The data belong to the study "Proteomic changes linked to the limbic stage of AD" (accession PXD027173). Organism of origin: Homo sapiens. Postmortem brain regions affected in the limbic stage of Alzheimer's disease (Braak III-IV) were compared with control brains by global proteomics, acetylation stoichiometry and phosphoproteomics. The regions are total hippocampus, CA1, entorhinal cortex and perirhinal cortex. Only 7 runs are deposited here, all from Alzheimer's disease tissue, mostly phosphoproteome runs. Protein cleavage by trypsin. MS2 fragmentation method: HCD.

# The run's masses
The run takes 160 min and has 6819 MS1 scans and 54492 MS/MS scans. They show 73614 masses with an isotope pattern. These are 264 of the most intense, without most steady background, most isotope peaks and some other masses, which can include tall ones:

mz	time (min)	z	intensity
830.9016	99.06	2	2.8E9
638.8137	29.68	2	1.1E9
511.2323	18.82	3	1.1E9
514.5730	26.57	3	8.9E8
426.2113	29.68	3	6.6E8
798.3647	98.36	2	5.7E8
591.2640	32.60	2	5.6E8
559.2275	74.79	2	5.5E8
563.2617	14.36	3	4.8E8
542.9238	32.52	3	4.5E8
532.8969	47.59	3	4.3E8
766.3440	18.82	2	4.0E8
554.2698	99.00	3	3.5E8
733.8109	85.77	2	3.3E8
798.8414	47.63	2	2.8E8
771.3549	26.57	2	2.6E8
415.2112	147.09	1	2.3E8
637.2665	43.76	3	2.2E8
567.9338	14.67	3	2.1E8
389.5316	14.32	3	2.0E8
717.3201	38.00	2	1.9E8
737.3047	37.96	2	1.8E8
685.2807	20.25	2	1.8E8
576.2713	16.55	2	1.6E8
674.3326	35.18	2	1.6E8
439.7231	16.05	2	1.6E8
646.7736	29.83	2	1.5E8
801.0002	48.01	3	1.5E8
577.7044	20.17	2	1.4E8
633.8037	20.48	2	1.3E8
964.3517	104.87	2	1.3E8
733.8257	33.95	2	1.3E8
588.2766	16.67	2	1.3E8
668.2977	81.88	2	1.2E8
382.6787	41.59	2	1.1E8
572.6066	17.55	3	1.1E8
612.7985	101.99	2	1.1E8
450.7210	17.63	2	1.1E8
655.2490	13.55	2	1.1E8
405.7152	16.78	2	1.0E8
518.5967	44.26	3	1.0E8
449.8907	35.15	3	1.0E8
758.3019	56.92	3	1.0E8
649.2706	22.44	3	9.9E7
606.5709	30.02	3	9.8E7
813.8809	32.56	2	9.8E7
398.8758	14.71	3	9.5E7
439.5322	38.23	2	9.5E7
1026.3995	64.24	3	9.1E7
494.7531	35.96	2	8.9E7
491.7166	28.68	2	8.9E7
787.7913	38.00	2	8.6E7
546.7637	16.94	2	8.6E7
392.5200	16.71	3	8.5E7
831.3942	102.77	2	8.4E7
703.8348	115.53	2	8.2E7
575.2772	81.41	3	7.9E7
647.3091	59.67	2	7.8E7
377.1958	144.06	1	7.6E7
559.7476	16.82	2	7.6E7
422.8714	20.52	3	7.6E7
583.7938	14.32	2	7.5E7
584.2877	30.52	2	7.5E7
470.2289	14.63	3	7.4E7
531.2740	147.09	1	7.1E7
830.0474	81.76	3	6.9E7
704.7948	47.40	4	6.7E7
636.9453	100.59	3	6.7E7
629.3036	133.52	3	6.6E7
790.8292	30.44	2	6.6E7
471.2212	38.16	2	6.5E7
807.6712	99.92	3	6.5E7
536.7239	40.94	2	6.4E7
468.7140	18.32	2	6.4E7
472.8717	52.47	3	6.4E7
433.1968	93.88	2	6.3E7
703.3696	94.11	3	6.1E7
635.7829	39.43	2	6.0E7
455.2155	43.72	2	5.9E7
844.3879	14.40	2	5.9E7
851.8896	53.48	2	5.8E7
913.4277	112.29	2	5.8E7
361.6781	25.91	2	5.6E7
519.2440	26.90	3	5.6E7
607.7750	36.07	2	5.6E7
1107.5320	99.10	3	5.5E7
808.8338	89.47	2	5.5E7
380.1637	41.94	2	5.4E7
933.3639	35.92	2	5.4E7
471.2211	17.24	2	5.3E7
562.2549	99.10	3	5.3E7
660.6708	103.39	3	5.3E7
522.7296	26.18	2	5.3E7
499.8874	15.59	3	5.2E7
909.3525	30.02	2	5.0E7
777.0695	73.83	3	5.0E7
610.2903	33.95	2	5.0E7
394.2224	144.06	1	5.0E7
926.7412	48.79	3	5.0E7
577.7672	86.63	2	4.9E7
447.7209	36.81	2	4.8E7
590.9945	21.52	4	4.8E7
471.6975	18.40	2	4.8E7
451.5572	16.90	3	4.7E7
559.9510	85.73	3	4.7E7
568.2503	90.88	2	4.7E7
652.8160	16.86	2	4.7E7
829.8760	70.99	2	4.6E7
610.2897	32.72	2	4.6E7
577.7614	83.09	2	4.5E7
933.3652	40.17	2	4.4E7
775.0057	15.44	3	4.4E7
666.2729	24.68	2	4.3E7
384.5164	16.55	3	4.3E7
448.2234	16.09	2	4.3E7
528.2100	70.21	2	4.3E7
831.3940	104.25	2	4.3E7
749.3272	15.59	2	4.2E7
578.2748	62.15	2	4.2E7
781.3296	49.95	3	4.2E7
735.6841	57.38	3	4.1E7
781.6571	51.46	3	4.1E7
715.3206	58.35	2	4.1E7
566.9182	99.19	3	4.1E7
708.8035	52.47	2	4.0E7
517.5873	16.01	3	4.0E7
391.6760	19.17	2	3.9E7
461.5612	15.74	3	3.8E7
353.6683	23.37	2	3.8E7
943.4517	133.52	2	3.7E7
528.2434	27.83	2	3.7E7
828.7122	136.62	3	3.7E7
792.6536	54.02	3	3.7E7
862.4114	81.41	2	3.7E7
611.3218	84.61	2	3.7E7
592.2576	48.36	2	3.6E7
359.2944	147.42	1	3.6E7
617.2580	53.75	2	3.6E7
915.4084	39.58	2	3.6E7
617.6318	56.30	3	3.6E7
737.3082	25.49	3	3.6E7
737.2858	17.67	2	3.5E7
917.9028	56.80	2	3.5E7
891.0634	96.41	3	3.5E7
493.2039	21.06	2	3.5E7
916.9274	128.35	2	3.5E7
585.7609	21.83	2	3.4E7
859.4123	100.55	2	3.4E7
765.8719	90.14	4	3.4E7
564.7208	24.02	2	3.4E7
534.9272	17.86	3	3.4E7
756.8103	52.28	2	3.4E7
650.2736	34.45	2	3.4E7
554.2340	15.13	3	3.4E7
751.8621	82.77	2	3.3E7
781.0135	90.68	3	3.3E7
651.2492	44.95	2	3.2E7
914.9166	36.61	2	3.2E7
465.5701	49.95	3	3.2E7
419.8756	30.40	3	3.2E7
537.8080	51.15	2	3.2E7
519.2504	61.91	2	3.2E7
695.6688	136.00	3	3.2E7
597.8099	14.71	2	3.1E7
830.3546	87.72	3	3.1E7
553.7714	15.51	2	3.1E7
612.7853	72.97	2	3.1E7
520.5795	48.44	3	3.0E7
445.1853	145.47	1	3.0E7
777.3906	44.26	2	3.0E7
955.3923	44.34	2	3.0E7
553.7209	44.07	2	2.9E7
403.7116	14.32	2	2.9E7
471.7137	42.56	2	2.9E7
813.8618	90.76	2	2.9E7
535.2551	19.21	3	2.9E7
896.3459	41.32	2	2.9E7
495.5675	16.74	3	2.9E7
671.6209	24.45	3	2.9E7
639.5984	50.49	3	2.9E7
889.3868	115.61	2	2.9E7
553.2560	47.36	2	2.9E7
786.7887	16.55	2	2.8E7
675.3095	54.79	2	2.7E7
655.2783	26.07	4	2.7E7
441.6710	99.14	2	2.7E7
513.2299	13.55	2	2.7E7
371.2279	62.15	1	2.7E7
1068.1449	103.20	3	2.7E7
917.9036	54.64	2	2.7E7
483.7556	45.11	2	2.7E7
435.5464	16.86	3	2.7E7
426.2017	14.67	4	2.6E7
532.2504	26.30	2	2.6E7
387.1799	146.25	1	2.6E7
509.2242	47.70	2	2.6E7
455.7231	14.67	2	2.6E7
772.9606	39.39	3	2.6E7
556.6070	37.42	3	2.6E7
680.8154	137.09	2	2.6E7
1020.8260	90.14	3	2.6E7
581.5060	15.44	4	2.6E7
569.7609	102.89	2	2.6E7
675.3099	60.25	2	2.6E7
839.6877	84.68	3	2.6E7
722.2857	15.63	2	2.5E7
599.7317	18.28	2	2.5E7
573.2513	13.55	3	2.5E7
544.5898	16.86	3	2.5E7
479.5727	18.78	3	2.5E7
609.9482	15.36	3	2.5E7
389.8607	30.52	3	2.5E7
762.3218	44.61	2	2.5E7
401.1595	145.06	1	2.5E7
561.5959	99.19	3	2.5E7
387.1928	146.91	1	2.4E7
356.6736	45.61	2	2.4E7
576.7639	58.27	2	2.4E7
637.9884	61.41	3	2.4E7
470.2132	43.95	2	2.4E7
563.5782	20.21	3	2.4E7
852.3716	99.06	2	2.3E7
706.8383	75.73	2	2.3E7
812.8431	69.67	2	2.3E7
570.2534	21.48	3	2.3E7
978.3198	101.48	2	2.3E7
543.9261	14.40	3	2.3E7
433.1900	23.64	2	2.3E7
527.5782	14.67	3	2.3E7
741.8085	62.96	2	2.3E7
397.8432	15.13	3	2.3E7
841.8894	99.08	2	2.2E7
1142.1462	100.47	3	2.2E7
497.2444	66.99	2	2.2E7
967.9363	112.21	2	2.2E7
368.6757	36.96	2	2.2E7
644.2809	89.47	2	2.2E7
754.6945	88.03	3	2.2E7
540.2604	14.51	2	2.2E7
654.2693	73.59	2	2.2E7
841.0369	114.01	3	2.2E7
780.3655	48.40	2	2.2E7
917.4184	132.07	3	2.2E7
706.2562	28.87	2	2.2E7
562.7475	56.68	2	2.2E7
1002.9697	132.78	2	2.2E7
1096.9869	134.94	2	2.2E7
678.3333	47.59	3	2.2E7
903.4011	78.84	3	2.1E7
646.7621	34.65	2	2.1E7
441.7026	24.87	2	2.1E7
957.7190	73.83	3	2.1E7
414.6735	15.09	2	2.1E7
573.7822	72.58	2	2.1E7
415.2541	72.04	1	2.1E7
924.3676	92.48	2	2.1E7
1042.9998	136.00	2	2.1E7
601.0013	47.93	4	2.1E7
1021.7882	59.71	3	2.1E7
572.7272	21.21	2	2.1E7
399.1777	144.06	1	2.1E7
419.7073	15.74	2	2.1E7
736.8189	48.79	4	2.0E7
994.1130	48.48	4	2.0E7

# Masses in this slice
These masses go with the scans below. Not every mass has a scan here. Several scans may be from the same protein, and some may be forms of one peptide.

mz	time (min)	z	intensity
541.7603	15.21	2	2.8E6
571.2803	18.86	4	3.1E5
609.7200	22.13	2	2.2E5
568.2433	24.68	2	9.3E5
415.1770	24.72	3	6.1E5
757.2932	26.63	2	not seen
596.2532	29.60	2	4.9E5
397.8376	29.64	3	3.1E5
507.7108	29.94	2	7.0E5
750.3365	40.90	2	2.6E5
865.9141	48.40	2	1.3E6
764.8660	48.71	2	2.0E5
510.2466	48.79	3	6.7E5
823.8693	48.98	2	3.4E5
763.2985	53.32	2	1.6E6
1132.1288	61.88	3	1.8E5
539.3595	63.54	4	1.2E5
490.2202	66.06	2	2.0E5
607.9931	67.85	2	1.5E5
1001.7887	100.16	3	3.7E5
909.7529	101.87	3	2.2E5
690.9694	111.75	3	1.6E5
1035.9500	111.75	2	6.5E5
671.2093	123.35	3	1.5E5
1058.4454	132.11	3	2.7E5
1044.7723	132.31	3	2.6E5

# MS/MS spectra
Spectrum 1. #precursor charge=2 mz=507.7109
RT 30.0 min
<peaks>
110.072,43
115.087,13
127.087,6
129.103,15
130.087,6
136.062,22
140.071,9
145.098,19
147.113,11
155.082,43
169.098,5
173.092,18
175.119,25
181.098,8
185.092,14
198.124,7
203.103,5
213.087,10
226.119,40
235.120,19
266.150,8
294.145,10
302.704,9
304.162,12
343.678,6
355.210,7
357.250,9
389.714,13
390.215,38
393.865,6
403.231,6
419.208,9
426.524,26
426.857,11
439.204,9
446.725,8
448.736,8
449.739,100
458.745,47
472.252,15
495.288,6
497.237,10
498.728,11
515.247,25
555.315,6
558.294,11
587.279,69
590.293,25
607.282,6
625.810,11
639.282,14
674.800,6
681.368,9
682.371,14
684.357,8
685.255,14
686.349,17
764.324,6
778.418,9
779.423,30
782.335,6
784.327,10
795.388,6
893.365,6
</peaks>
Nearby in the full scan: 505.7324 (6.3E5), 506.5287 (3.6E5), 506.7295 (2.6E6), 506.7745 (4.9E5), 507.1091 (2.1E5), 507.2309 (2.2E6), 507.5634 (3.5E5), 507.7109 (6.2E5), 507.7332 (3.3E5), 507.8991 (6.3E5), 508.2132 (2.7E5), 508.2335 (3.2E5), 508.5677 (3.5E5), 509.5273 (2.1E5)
Peak assignments:
175.12: y1 +R
304.16: y2 +E
403.23: y3 +V
685.26: y5 +DS[Phospho]
784.33: y6 +V
472.25: y4-98
587.28: y5-98
294.15: y5-98^2
686.35: y6-98
343.68: y6-98^2
213.09: b2-18
203.10: a2
Sequence: ETVDS[Phospho]VER, 99%
From: Laminin subunit beta-1 (LAMB1, P07942)

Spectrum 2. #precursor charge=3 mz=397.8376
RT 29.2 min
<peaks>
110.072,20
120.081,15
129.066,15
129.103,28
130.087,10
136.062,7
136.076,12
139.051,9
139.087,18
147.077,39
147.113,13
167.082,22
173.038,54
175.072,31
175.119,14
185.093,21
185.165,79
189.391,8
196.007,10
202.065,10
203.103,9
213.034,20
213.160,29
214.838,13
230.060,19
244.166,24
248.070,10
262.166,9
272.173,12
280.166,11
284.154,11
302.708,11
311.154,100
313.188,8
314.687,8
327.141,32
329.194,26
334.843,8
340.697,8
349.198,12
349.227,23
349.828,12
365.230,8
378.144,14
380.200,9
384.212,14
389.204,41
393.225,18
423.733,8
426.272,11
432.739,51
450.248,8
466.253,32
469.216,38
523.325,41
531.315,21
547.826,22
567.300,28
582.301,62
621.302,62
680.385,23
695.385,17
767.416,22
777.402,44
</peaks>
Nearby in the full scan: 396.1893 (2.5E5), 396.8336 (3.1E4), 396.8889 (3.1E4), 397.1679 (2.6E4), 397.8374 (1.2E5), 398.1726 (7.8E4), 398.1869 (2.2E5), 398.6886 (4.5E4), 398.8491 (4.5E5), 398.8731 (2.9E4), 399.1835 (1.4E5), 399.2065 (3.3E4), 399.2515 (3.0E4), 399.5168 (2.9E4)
Peak assignments:
175.12: y1 +R
272.17: y2 +P
329.19: y3 +G
466.25: y4 +H
567.30: y5 +T
284.15: y5^2
680.39: y6 +I
340.70: y6^2
767.42: y7 +S
384.21: y7^2
432.74: y8^2 +P
423.73: y8-18^2
230.06: b2-98
110.07: Imm-H
Sequence: S[Phospho]C[Carbamidomethyl]PSITHGPR, 99%
From: FERM domain-containing protein 5 (FRMD5, Q7Z6J6)

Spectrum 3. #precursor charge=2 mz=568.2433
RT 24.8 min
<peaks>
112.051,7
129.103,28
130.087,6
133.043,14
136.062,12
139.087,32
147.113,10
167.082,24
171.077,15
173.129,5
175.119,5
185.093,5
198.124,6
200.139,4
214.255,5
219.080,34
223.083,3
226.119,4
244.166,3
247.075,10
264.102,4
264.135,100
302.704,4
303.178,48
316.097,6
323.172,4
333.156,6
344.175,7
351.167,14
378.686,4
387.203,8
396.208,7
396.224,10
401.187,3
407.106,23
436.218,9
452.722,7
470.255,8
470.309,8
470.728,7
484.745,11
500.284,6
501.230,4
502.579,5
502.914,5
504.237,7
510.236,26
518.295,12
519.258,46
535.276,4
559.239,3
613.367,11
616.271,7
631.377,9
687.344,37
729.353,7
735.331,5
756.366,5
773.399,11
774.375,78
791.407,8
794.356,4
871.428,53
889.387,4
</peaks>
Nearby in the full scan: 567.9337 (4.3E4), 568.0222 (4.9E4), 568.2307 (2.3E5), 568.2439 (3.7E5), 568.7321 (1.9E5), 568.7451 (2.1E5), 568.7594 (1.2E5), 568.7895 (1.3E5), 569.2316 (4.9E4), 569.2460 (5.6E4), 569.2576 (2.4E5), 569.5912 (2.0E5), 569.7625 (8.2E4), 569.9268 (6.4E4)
Peak assignments:
175.12: y1 +R
303.18: y2 +Q
519.26: y4 +TD
687.34: y6 +PA
344.18: y6^2
774.38: y7 +S
871.43: y8 +P
436.22: y8^2
484.75: y9^2 +P
756.37: y7-18
378.69: y7-18^2
167.08: b2-98
264.14: b3-98
351.17: b4-98
735.33: b8-98
559.24: precursor-18^2
185.09: int. PS
Sequence: S[Phospho]PPSPATDQR, 99%
From: Capping protein, Arp2/3 and myosin-I linker protein 2 (CARMIL2, Q6F5E8)

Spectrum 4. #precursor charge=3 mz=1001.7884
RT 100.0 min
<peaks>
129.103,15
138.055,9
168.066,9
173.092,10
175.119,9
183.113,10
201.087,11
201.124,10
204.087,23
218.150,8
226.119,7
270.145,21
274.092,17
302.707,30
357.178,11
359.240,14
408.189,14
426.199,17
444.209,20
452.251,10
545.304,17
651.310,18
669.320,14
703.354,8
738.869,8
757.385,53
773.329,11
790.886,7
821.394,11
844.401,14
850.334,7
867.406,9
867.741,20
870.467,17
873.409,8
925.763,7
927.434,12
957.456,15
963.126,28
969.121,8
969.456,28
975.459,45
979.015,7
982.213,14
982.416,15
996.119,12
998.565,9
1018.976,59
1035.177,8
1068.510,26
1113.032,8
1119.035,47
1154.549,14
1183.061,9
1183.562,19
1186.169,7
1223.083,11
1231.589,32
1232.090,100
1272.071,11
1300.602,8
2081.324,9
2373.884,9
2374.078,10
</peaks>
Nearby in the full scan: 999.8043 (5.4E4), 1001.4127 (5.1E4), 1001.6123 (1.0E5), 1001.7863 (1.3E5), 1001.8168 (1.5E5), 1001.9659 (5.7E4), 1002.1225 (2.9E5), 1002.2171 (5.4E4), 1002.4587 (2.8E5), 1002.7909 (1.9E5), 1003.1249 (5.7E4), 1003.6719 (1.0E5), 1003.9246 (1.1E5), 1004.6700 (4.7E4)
Peak assignments:
175.12: y1 +R
359.24: y3 +LA
545.30: y5 +AD
757.39: y7 +PD
870.47: y8 +L
998.57: y9 +K
703.35: y12^2 +EYD
738.87: y13^2 +A
975.46: y18^2
1018.98: y19^2 +S
1068.51: y20^2 +V
1119.04: y21^2 +T
1154.55: y22^2 +A
1183.06: y23^2 +G
1231.59: y24^2 +P
201.12: b2 +LS
1223.08: y24-17^2
183.11: b2-18
270.15: b3-18
357.18: b4-18
444.21: b5-98
669.32: b8-98
850.33: b9-18
969.12: precursor-98^3
996.12: precursor-17^3
173.09: int. AT
201.09: int. AE
226.12: int. PGA
969.46: precursor-98^3 iso1
1183.56: y23^2 iso1
Sequence: LSSSS[Phospho]PGATVSPSSSDAEYDKLPDADLAR, 55%; LSS[Phospho]SSPGATVSPSSSDAEYDKLPDADLAR, 25%; LSSS[Phospho]SPGATVSPSSSDAEYDKLPDADLAR, 10%
Localization is not certain.
From: Isoform 2 of Nuclear receptor coactivator 7 (NCOA7, Q8NI08-2) (or a close relative)

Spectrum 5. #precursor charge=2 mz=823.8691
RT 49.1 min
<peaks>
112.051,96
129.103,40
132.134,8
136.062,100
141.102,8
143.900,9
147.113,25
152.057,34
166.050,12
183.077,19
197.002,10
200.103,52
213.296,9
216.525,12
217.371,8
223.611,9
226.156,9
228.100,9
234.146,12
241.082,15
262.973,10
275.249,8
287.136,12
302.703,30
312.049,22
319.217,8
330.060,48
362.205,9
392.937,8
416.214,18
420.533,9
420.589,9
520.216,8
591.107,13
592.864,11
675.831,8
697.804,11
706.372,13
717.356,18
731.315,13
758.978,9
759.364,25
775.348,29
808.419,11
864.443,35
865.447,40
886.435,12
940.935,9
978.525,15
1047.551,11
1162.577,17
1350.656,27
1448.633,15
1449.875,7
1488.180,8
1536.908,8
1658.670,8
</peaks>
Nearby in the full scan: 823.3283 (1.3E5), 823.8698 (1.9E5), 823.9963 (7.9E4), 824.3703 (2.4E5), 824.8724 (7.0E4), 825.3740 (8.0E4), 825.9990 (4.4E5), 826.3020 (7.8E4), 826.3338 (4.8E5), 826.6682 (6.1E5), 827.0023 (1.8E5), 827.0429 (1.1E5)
Peak assignments:
147.11: y1 +K
234.15: y2 +S
362.21: y3 +Q
706.37: y7
864.44: y9 +GT
200.10: b2 +AQ
287.14: b3 +S
129.10: y1-18
183.08: b2-17
Sequence: AQSTDS[Phospho]LGTSGSLQSK, 75%; AQST[Phospho]DSLGTSGSLQSK, 15%
Localization is not certain.
From: Rab GTPase-binding effector protein 1 (RABEP1, Q15276)

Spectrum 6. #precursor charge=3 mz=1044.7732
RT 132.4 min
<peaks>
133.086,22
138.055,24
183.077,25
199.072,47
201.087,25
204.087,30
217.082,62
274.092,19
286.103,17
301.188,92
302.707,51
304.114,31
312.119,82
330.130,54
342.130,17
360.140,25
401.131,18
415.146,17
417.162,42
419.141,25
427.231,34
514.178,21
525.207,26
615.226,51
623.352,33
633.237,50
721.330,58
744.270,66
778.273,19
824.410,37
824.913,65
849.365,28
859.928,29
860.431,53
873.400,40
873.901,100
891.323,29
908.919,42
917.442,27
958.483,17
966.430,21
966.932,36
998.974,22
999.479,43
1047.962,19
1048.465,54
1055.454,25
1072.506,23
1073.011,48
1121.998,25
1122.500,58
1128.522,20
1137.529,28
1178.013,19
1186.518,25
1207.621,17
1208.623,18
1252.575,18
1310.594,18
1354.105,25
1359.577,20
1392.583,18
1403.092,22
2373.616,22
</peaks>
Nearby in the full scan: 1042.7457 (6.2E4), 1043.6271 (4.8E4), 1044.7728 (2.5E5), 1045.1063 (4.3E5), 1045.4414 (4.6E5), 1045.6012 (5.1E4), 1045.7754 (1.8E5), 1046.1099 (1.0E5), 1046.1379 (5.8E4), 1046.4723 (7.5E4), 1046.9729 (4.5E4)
Peak assignments:
301.19: y3 +PGK
525.21: y5 +GS[Phospho]
721.33: y7 +PV
1055.45: y11
873.40: y17^2
908.92: y18^2 +A
966.43: y19^2 +D
1047.96: y20^2 +Y
201.09: b2 +[Acetyl]-AS
330.13: b3 +E
417.16: b4 +S
633.24: b6 +DT
891.32: b8 +EE
427.23: y5-98
623.35: y7-98
1207.62: y13-98
824.41: y17-98^2
859.93: y18-98^2
917.44: y19-98^2
998.97: y20-98^2
1072.51: y21-98^2
183.08: b2-18
312.12: b3-18
514.18: b5-18
615.23: b6-18
744.27: b7-18
199.07: int. SE-18
217.08: int. SE
286.10: int. SES-18
304.11: int. SES
342.13: int. PED
360.14: int. TEE
419.14: int. SESD
824.91: y17-98^2 iso1
860.43: y18-98^2 iso1
966.93: y19^2 iso1
999.48: y20-98^2 iso1
1073.01: y21-98^2 iso1
1208.62: y13-98 iso1
Sequence: [Acetyl]-ASESDTEEFYDAPEDVHLGGGYPVGS[Phospho]PGK, 99%
From: WD repeat-containing protein 44 (WDR44, Q5JSH3)

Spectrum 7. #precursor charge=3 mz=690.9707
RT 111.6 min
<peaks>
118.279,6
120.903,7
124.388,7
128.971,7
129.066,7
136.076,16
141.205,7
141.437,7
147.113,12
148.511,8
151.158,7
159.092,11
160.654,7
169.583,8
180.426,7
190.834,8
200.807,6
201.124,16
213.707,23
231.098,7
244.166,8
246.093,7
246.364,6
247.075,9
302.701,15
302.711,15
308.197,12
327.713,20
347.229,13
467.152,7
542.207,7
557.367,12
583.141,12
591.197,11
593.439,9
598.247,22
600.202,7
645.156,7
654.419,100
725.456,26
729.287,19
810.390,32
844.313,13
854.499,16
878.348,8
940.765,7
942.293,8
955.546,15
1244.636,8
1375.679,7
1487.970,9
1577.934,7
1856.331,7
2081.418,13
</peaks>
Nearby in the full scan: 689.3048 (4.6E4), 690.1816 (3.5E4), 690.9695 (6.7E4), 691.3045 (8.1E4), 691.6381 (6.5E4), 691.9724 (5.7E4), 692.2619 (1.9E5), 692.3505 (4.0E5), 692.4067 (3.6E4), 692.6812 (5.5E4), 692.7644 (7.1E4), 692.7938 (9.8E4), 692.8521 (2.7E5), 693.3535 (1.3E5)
Peak assignments:
147.11: y1 +K
347.23: y3 +SI
557.37: y5 +PI
654.42: y6 +P
327.71: y6^2
725.46: y7 +A
854.50: y8 +E
955.55: y9 +T
1244.64: y12 +DSS
1375.68: y13 +M
129.07: b2 +AG
583.14: b6
942.29: b9 +IMD
598.25: b7-98
729.29: b8-98
844.31: b9-98
201.12: int. IS
231.10: int. TE
247.08: int. MD
308.20: int. PPI
Sequence: AGS[Phospho]DGDIMDSSTEAPPISIK, 99%
From: Capping protein, Arp2/3 and myosin-I linker protein 2 (CARMIL2, Q6F5E8)

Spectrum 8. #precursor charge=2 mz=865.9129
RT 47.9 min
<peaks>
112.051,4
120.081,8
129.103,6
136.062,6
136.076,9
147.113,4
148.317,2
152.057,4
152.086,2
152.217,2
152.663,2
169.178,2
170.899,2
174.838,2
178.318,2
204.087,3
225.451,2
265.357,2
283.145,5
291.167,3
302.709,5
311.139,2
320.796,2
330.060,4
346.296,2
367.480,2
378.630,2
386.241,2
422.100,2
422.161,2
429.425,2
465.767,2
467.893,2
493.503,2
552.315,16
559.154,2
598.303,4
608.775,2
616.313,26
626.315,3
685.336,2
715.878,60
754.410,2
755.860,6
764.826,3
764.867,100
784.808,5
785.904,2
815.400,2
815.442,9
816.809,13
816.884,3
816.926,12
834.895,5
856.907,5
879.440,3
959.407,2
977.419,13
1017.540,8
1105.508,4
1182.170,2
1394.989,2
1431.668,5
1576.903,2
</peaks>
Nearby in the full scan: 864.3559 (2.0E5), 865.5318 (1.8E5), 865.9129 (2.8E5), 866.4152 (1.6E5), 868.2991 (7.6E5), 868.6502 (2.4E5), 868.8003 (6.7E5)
Peak assignments:
147.11: y1 +K
291.17: y3 +SG
616.31: y6 +PPM
977.42: y9 +PPS[Phospho]
1105.51: y10 +K
1431.67: y13 +PTQ
764.87: y14^2 +P
626.32: b6
754.41: b7 +K
129.10: y1-18
598.30: y6-18
685.34: y7-98
879.44: y9-98
959.41: y9-18
608.78: y11-17^2
715.88: y14-98^2
755.86: y14-18^2
1017.54: b10-98
816.93: precursor-98^2
856.91: precursor-18^2
552.32: int. PPTQK
Sequence: TTPPTQKPPS[Phospho]PPMSGK, 99%
From: Abl interactor 2 (ABI2, Q9NYB9)

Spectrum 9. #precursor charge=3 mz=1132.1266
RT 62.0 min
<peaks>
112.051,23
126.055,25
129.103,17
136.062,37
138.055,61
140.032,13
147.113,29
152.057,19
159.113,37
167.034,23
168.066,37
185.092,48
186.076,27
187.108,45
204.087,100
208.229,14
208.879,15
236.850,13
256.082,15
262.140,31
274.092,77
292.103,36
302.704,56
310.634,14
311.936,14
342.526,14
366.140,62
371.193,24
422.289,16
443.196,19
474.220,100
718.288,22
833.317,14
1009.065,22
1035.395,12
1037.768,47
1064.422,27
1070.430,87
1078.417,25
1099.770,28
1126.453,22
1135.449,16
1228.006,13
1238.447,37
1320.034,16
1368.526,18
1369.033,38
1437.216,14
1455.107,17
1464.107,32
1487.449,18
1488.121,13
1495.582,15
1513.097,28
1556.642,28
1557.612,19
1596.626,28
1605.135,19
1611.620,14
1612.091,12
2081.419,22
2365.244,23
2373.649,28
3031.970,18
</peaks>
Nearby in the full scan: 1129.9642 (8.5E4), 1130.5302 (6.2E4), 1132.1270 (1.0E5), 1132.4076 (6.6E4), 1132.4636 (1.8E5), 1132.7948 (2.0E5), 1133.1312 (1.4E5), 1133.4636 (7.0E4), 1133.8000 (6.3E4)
Peak assignments:
147.11: y1 +K
262.14: y2 +D
474.22: y4 +PD
718.29: y6 +ED
833.32: y7 +D
1078.42: y10 +SGT
1238.45: y11 +C[Carbamidomethyl]
1495.58: y14 +TGV
187.11: b2 +VS
371.19: b4 +PS
129.10: y1-18
159.11: a2
1126.45: precursor-17^3
Sequence: VSPSPSQES[Phospho]LSSSKSDTDTGVC[Carbamidomethyl]SGTDEDPDDK, 20%; VSPSPSQESLS[Phospho]SSKSDTDTGVC[Carbamidomethyl]SGTDEDPDDK, 15%; VSPSPSQESLSS[Phospho]SKSDTDTGVC[Carbamidomethyl]SGTDEDPDDK, 10%; VSPSPSQESLSSS[Phospho]KSDTDTGVC[Carbamidomethyl]SGTDEDPDDK, 10%; another sequence or form, 45%
Localization is not certain.
From: WD repeat-containing protein 44 (WDR44, Q5JSH3), if the peptide is right

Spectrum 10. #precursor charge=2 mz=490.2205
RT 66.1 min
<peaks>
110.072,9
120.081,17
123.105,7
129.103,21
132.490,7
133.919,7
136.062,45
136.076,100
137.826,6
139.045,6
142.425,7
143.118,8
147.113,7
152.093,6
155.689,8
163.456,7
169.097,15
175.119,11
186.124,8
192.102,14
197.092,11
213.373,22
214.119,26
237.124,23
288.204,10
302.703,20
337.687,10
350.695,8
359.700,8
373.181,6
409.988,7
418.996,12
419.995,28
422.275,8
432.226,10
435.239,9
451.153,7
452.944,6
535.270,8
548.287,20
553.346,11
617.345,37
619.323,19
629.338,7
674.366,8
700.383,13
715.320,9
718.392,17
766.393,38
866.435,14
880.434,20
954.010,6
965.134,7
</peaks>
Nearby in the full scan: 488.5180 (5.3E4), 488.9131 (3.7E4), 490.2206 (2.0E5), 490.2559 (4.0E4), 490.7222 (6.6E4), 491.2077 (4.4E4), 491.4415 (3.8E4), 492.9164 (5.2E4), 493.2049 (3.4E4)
Peak assignments: no assignments
Sequence: none found

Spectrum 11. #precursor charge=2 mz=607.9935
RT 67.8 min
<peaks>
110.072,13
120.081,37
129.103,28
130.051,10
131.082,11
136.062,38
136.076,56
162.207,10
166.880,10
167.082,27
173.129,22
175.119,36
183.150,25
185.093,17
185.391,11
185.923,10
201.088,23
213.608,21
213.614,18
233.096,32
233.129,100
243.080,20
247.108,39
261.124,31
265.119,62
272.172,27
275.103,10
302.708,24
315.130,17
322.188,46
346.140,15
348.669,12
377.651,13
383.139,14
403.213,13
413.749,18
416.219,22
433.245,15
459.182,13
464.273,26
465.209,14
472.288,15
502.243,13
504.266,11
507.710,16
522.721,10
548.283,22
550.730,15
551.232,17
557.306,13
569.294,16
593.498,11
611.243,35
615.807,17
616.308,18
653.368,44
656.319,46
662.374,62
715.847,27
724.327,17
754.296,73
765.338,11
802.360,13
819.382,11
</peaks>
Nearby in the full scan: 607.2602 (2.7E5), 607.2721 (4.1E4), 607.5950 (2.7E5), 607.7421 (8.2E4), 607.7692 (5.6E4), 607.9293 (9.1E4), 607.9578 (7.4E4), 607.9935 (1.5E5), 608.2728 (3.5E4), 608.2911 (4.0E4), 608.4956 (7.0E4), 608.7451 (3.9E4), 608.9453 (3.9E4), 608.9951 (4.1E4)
Peak assignments: no assignments
Sequence: not identified

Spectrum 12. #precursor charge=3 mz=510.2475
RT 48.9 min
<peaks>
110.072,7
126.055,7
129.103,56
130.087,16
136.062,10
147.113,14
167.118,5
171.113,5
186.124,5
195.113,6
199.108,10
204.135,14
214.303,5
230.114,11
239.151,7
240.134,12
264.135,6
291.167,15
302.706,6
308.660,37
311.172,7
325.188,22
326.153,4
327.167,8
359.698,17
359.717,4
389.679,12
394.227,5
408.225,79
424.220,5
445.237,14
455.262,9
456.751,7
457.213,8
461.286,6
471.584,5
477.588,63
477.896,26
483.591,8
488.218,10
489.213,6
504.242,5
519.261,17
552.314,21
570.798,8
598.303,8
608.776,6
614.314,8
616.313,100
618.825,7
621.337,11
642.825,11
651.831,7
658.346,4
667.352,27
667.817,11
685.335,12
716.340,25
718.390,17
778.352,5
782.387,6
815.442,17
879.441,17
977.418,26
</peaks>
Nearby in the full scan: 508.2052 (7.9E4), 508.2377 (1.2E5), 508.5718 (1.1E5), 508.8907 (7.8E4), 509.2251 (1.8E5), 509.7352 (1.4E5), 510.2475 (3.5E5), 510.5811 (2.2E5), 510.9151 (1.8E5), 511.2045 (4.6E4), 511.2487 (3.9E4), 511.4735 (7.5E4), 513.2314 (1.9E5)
Compared with scan 8, the neutral mass is about 202.09 Da lighter. Recurring here: scan 8's y1, y3, y6 and y9. Moved by the same mass: scan 8's b6 to 424.22 (b4 here), b7 to 552.31 (b5 here).
Peak assignments:
147.11: y1 +K
204.14: y2 +G
291.17: y3 +S
519.26: y5 +PM
616.31: y6 +P
308.66: y6^2
977.42: y9 +PPS[Phospho]
489.21: y9^2
667.82: y12^2 +TQK
716.34: y13^2 +P
477.90: y13^3
195.11: b2 +PP
424.22: b4 +TQ
552.31: b5 +K
325.19: b6^2 +P
457.21: b8^2 +PS[Phospho]
129.10: y1-18
130.09: y1-17
186.12: y2-18
598.30: y6-18
685.34: y7-98
782.39: y8-98
879.44: y9-98
608.78: y11-17^2
618.83: y12-98^2
667.35: y13-98^2
815.44: b8-98
408.23: b8-98^2
456.75: b9-98^2
570.80: b11-98^2
614.31: b12-98^2
642.83: b13-98^2
167.12: a2
477.59: precursor-98^3
504.24: precursor-18^3
171.11: int. PT-28
199.11: int. PT
230.11: int. TQ
326.15: int. PPM
327.17: int. PTQ
455.26: int. PTQK
Sequence: PPTQKPPS[Phospho]PPMSGK, 99%
From: Abl interactor 2 (ABI2, Q9NYB9)

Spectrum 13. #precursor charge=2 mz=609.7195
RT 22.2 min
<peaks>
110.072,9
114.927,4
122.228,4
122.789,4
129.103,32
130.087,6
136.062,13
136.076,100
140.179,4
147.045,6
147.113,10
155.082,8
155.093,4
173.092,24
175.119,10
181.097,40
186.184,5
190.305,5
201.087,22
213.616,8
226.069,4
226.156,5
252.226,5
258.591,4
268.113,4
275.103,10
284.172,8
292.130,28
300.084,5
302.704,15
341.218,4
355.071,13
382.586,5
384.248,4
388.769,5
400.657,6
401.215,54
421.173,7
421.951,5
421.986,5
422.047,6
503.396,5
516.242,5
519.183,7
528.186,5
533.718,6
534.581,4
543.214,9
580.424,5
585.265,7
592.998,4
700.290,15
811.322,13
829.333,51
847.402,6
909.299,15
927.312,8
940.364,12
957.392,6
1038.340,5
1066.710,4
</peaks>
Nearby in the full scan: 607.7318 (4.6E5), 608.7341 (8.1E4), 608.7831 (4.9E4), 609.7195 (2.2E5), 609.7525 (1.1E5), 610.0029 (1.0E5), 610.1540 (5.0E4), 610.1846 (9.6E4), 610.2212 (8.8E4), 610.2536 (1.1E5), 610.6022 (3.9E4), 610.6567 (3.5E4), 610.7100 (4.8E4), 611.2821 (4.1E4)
Peak assignments:
175.12: y1 +R
401.22: y3 +PE
516.24: y4 +D
927.31: y7 +EDS[Phospho]
528.19: y8^2 +Q
292.13: b2 +YQ
421.17: b3 +E
585.27: y5-98
700.29: y6-98
829.33: y7-98
909.30: y7-18
957.39: y8-98
1038.34: y8-17
519.18: y8-18^2
275.10: b2-17
136.08: Imm-Y
Sequence: YQEDS[Phospho]DPER, 99%
From: RNA demethylase ALKBH5 (ALKBH5, Q6P6C2)

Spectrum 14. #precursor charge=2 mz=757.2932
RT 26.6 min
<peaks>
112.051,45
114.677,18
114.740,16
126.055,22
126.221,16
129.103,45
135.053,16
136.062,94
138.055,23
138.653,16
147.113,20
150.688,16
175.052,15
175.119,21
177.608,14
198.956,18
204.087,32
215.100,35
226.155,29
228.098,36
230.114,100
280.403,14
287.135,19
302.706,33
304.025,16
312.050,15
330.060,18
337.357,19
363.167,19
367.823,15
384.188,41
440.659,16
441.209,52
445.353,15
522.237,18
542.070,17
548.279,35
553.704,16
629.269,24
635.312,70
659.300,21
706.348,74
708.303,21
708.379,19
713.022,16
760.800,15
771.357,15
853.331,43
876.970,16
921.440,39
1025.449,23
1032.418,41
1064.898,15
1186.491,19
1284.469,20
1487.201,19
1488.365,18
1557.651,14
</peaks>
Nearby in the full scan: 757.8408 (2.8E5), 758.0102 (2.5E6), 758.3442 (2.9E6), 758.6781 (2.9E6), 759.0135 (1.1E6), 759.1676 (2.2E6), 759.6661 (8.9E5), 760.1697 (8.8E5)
Peak assignments: no assignments
Sequence: not identified

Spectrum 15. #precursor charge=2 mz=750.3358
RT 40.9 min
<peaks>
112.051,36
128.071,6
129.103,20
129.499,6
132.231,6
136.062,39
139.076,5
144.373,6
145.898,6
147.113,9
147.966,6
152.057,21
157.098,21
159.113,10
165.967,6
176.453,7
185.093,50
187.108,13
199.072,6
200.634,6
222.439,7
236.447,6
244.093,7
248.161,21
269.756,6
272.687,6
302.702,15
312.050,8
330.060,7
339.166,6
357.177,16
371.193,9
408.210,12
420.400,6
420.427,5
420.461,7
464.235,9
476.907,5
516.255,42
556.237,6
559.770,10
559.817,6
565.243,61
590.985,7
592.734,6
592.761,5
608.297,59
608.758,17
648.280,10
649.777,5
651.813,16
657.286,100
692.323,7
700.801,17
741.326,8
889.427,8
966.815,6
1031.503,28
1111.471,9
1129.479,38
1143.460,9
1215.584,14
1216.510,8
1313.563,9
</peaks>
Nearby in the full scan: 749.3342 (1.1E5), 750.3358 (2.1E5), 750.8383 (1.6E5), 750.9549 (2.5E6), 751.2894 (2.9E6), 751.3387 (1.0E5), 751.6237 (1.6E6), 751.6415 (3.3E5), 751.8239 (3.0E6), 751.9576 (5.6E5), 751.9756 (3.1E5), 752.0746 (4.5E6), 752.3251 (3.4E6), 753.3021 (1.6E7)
Peak assignments:
147.11: y1 +K
408.21: y4 +SSS
1129.48: y10
565.24: y10^2
1216.51: y11 +S
608.76: y11^2
1313.56: y12 +P
657.29: y12^2
700.80: y13^2 +S
187.11: b2 +VS
371.19: b4 +PS
129.10: y1-18
1031.50: y10-98
1111.47: y10-18
516.26: y10-98^2
556.24: y10-18^2
559.77: y11-98^2
1215.58: y12-98
608.30: y12-98^2
648.28: y12-18^2
651.81: y13-98^2
159.11: a2
741.33: precursor-18^2
157.10: int. SP-28
185.09: int. SP
Sequence: VSPSPSQES[Phospho]LSSSK, 65%; VSPSPS[Phospho]QESLSSSK, 10%; another sequence or form, 25%
Localization is not certain.
From: WD repeat-containing protein 44 (WDR44, Q5JSH3), if the peptide is right

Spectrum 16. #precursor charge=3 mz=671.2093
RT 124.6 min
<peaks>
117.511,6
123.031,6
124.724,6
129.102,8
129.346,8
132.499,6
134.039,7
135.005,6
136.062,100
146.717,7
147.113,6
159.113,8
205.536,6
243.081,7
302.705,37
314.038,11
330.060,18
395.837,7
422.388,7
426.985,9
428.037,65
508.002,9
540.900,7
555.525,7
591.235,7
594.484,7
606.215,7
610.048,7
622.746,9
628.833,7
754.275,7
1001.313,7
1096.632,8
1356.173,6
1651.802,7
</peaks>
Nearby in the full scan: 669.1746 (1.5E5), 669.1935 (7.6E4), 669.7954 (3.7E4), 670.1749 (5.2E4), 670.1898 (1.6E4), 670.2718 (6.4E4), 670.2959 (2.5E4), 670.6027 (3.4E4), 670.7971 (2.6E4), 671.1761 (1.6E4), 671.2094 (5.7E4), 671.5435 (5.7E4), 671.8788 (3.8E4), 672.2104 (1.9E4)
Peak assignments: no assignments
Sequence: no peptide assigned

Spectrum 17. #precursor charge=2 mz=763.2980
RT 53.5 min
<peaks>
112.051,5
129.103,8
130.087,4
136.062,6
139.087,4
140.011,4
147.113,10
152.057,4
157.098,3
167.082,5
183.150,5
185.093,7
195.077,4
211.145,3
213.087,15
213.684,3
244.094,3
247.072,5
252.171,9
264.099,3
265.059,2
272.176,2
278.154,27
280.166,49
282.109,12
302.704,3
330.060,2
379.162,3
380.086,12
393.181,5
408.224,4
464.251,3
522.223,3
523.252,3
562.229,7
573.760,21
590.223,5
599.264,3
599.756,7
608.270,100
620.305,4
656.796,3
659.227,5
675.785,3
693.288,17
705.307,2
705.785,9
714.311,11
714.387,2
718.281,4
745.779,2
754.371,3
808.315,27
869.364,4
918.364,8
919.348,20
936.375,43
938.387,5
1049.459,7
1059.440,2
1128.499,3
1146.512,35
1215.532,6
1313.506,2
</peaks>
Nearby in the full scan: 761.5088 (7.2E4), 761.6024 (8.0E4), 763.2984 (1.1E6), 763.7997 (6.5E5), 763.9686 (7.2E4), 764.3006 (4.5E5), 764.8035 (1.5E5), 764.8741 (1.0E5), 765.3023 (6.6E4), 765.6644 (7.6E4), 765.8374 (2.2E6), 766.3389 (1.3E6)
Peak assignments:
147.11: y1 +K
278.15: y2 +M
393.18: y3 +D
522.22: y4 +E
693.29: y6 +GN
808.32: y7 +D
936.38: y8 +Q
1049.46: y9 +I
1146.51: y10 +P
573.76: y10^2
1313.51: y11 +S[Phospho]
705.79: y12^2 +P
213.09: b2 +DP
380.09: b3 +S[Phospho]
590.22: b5 +PI
718.28: b6 +Q
129.10: y1-18
130.09: y1-17
918.36: y8-18
919.35: y8-17
1128.50: y10-18
1215.53: y11-98
608.27: y11-98^2
656.80: y12-98^2
195.08: b2-18
282.11: b3-98
379.16: b4-98
620.31: b6-98
185.09: a2
562.23: a5
714.31: precursor-98^2
183.15: int. PI-28
211.15: int. PI
244.09: int. QD
265.06: int. PS[Phospho]
Sequence: DPS[Phospho]PIQDGNEDMK, 99%
From: Calcium/calmodulin-dependent protein kinase type IV (CAMK4, Q16566)

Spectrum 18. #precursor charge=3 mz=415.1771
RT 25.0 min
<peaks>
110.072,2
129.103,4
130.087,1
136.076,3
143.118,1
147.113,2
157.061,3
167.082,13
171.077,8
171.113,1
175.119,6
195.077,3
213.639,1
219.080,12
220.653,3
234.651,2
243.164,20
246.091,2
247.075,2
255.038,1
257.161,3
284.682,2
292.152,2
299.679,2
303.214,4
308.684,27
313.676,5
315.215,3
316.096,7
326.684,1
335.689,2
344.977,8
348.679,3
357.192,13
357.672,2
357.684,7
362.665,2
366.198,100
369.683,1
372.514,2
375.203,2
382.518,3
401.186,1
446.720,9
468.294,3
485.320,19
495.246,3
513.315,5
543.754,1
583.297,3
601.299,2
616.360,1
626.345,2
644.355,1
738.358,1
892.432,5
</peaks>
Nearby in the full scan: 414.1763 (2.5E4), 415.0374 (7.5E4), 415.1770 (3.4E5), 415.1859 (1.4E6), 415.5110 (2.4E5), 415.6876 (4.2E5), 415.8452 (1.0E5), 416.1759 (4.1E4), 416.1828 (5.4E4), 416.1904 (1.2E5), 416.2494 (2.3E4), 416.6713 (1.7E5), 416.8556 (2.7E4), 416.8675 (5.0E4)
Peak assignments:
147.11: y1 +K
601.30: y4 +YYQ
738.36: y5 +H
369.68: y5^2
892.43: y7 +PG
446.72: y7^2
495.25: y8^2 +P
255.04: b2 +SS[Phospho]
129.10: y1-18
130.09: y1-17
257.16: y2-18
157.06: b2-98
382.52: precursor-98^3
110.07: Imm-H
136.08: Imm-Y
Sequence: SS[Phospho]PPGHYYQK, 65%; S[Phospho]SPPGHYYQK, 25%
Localization is not certain.
From: OCIA domain-containing protein 1 (OCIAD1, Q9NX40)

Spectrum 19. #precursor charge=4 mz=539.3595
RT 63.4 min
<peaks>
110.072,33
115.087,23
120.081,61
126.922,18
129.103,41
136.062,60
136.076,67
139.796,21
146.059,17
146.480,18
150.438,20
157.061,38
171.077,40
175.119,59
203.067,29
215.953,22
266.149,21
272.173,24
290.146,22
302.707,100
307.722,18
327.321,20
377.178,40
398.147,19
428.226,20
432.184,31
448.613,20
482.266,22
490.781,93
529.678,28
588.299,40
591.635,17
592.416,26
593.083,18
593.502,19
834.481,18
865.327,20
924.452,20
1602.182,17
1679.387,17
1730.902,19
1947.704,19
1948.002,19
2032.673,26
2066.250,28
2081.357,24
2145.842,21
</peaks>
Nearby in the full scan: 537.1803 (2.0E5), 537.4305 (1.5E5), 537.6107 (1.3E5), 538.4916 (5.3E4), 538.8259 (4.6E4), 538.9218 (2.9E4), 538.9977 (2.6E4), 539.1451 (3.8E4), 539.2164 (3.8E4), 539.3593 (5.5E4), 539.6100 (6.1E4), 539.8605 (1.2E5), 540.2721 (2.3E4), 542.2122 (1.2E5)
Peak assignments: no assignments
Sequence: no confident match

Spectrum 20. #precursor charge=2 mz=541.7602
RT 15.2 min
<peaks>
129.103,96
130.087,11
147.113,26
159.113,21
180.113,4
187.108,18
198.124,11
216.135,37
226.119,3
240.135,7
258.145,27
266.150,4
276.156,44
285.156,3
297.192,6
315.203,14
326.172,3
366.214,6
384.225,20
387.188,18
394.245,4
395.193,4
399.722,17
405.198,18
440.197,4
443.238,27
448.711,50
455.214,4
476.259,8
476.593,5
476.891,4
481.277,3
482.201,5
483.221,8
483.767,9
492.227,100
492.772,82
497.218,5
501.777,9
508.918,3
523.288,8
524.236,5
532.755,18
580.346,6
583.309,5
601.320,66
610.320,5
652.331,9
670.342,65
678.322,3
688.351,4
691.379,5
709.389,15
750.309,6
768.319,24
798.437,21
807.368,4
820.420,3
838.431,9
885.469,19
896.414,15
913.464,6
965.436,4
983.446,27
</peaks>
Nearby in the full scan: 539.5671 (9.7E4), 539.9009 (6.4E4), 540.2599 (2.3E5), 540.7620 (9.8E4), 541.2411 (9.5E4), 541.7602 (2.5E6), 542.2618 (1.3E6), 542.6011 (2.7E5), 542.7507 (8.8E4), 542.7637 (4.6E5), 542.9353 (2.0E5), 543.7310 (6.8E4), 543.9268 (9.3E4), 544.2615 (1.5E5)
Peak assignments:
147.11: y1 +K
276.16: y2 +E
768.32: y6
216.14: b2 +KS
315.20: b3 +V
807.37: b7
129.10: y1-18
130.09: y1-17
258.15: y2-18
670.34: y6-98
750.31: y6-18
198.12: b2-18
297.19: b3-18
523.29: b5-18
610.32: b6-98
709.39: b7-98
838.43: b8-98
492.77: precursor-98^2
532.76: precursor-18^2
326.17: int. VEP
Sequence: KSVEPS[Phospho]VEK, 75%; another sequence or form, 25%

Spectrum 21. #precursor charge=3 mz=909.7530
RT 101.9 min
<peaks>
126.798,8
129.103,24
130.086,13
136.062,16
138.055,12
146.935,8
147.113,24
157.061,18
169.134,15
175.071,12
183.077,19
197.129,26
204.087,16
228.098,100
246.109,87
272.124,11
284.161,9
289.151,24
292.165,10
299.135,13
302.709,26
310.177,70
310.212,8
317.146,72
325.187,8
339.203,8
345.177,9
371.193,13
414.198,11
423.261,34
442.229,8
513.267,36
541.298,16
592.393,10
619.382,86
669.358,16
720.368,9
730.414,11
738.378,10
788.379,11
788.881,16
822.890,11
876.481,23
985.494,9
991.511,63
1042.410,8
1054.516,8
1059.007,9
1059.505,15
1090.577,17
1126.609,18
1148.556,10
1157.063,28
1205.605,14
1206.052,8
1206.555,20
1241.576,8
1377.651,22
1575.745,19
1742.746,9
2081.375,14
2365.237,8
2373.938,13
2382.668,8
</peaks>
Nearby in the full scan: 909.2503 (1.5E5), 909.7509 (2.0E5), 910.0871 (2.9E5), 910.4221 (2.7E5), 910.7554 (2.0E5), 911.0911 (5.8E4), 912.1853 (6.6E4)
Peak assignments: no assignments
Sequence: unidentified

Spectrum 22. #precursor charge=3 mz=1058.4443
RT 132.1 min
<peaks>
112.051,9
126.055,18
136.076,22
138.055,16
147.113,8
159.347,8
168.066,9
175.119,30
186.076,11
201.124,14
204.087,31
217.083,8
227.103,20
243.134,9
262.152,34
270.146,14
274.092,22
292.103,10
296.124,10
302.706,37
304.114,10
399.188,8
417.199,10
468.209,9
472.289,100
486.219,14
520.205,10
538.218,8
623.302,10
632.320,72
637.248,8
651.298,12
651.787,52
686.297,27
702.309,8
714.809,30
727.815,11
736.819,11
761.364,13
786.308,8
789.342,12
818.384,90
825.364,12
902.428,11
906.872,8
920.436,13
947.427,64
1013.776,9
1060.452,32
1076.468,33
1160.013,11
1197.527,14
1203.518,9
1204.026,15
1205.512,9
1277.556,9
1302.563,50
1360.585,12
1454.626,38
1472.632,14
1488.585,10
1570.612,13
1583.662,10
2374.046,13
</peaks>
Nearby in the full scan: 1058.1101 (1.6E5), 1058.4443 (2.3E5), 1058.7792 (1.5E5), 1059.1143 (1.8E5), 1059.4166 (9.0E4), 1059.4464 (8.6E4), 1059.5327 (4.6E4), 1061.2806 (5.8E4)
Peak assignments:
175.12: y1 +R
262.15: y2 +S
472.29: y4 +PL
632.32: y5 +C[Carbamidomethyl]
761.36: y6 +E
818.38: y7 +G
947.43: y8 +E
1076.47: y9 +E
1205.51: y10 +E
1302.56: y11 +P
651.79: y11^2
1570.61: y13 +TS[Phospho]
906.87: y15^2 +LE
201.12: b2 +IS
417.20: b4 +SE
651.30: b6 +SF
825.36: b8 +SS
1197.53: b12
1360.59: b13 +Y
686.30: y12-98^2
1472.63: y13-98
736.82: y13-98^2
270.15: b3-18
399.19: b4-18
486.22: b5-18
920.44: b9-18
623.30: a6
217.08: int. SE
227.10: int. PE
243.13: int. LE
304.11: int. SSE
136.08: Imm-Y
Sequence: ISSESFSSLGSDYLETS[Phospho]PEEEGEC[Carbamidomethyl]PLSR picked at isotope +1, 98%
From: Guanylate cyclase soluble subunit alpha-2 (GUCY1A2, P33402)

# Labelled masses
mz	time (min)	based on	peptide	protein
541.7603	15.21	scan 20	KSVEPS[Phospho]VEK (uncertain)	-
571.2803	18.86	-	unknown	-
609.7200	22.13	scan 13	YQEDS[Phospho]DPER	ALKBH5
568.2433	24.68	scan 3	S[Phospho]PPSPATDQR	CARMIL2
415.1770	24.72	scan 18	SS[Phospho]PPGHYYQK (site uncertain)	OCIAD1
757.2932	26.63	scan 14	unknown	-
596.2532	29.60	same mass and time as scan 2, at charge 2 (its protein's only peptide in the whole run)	S[Phospho]C[Carbamidomethyl]PSITHGPR	FRMD5 (rests on one peptide)
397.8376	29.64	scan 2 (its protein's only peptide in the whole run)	S[Phospho]C[Carbamidomethyl]PSITHGPR	FRMD5 (rests on one peptide)
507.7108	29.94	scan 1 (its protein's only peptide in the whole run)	ETVDS[Phospho]VER	LAMB1 (rests on one peptide)
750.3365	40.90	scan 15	VSPSPSQES[Phospho]LSSSK (uncertain)	WDR44, if the peptide is right
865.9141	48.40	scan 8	TTPPTQKPPS[Phospho]PPMSGK	ABI2
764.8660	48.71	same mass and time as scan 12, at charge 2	PPTQKPPS[Phospho]PPMSGK	ABI2
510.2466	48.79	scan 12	PPTQKPPS[Phospho]PPMSGK	ABI2
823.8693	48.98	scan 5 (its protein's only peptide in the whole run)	AQSTDS[Phospho]LGTSGSLQSK (site uncertain)	RABEP1 (rests on one peptide)
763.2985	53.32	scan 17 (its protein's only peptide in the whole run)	DPS[Phospho]PIQDGNEDMK	CAMK4 (rests on one peptide)
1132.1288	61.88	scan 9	VSPSPSQES[Phospho]LSSSKSDTDTGVC[Carbamidomethyl]SGTDEDPDDK (only a guess)	WDR44, if the peptide is right
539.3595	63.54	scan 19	unknown	-
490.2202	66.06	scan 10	unknown	-
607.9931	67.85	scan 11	unknown	-
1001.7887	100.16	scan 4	LSSSS[Phospho]PGATVSPSSSDAEYDKLPDADLAR (site uncertain)	NCOA7 (or a close relative)
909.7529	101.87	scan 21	unknown	-
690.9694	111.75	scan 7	AGS[Phospho]DGDIMDSSTEAPPISIK	CARMIL2
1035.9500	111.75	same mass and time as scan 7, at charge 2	AGS[Phospho]DGDIMDSSTEAPPISIK	CARMIL2
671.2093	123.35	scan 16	unknown	-
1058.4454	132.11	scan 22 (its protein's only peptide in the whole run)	ISSESFSSLGSDYLETS[Phospho]PEEEGEC[Carbamidomethyl]PLSR picked at isotope +1	GUCY1A2 (rests on one peptide)
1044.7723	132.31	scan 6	[Acetyl]-ASESDTEEFYDAPEDVHLGGGYPVGS[Phospho]PGK	WDR44

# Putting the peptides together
- Scans 3 and 7: 2 peptides of Capping protein, Arp2/3 and myosin-I linker protein 2 (CARMIL2, Q6F5E8). These scans cover residues 1244-1263 and 1420-1429 of its 1435 residues.
- Scans 8 and 12: 2 peptides of Abl interactor 2 (ABI2, Q9NYB9). These scans cover residues 174-189 of its 513 residues.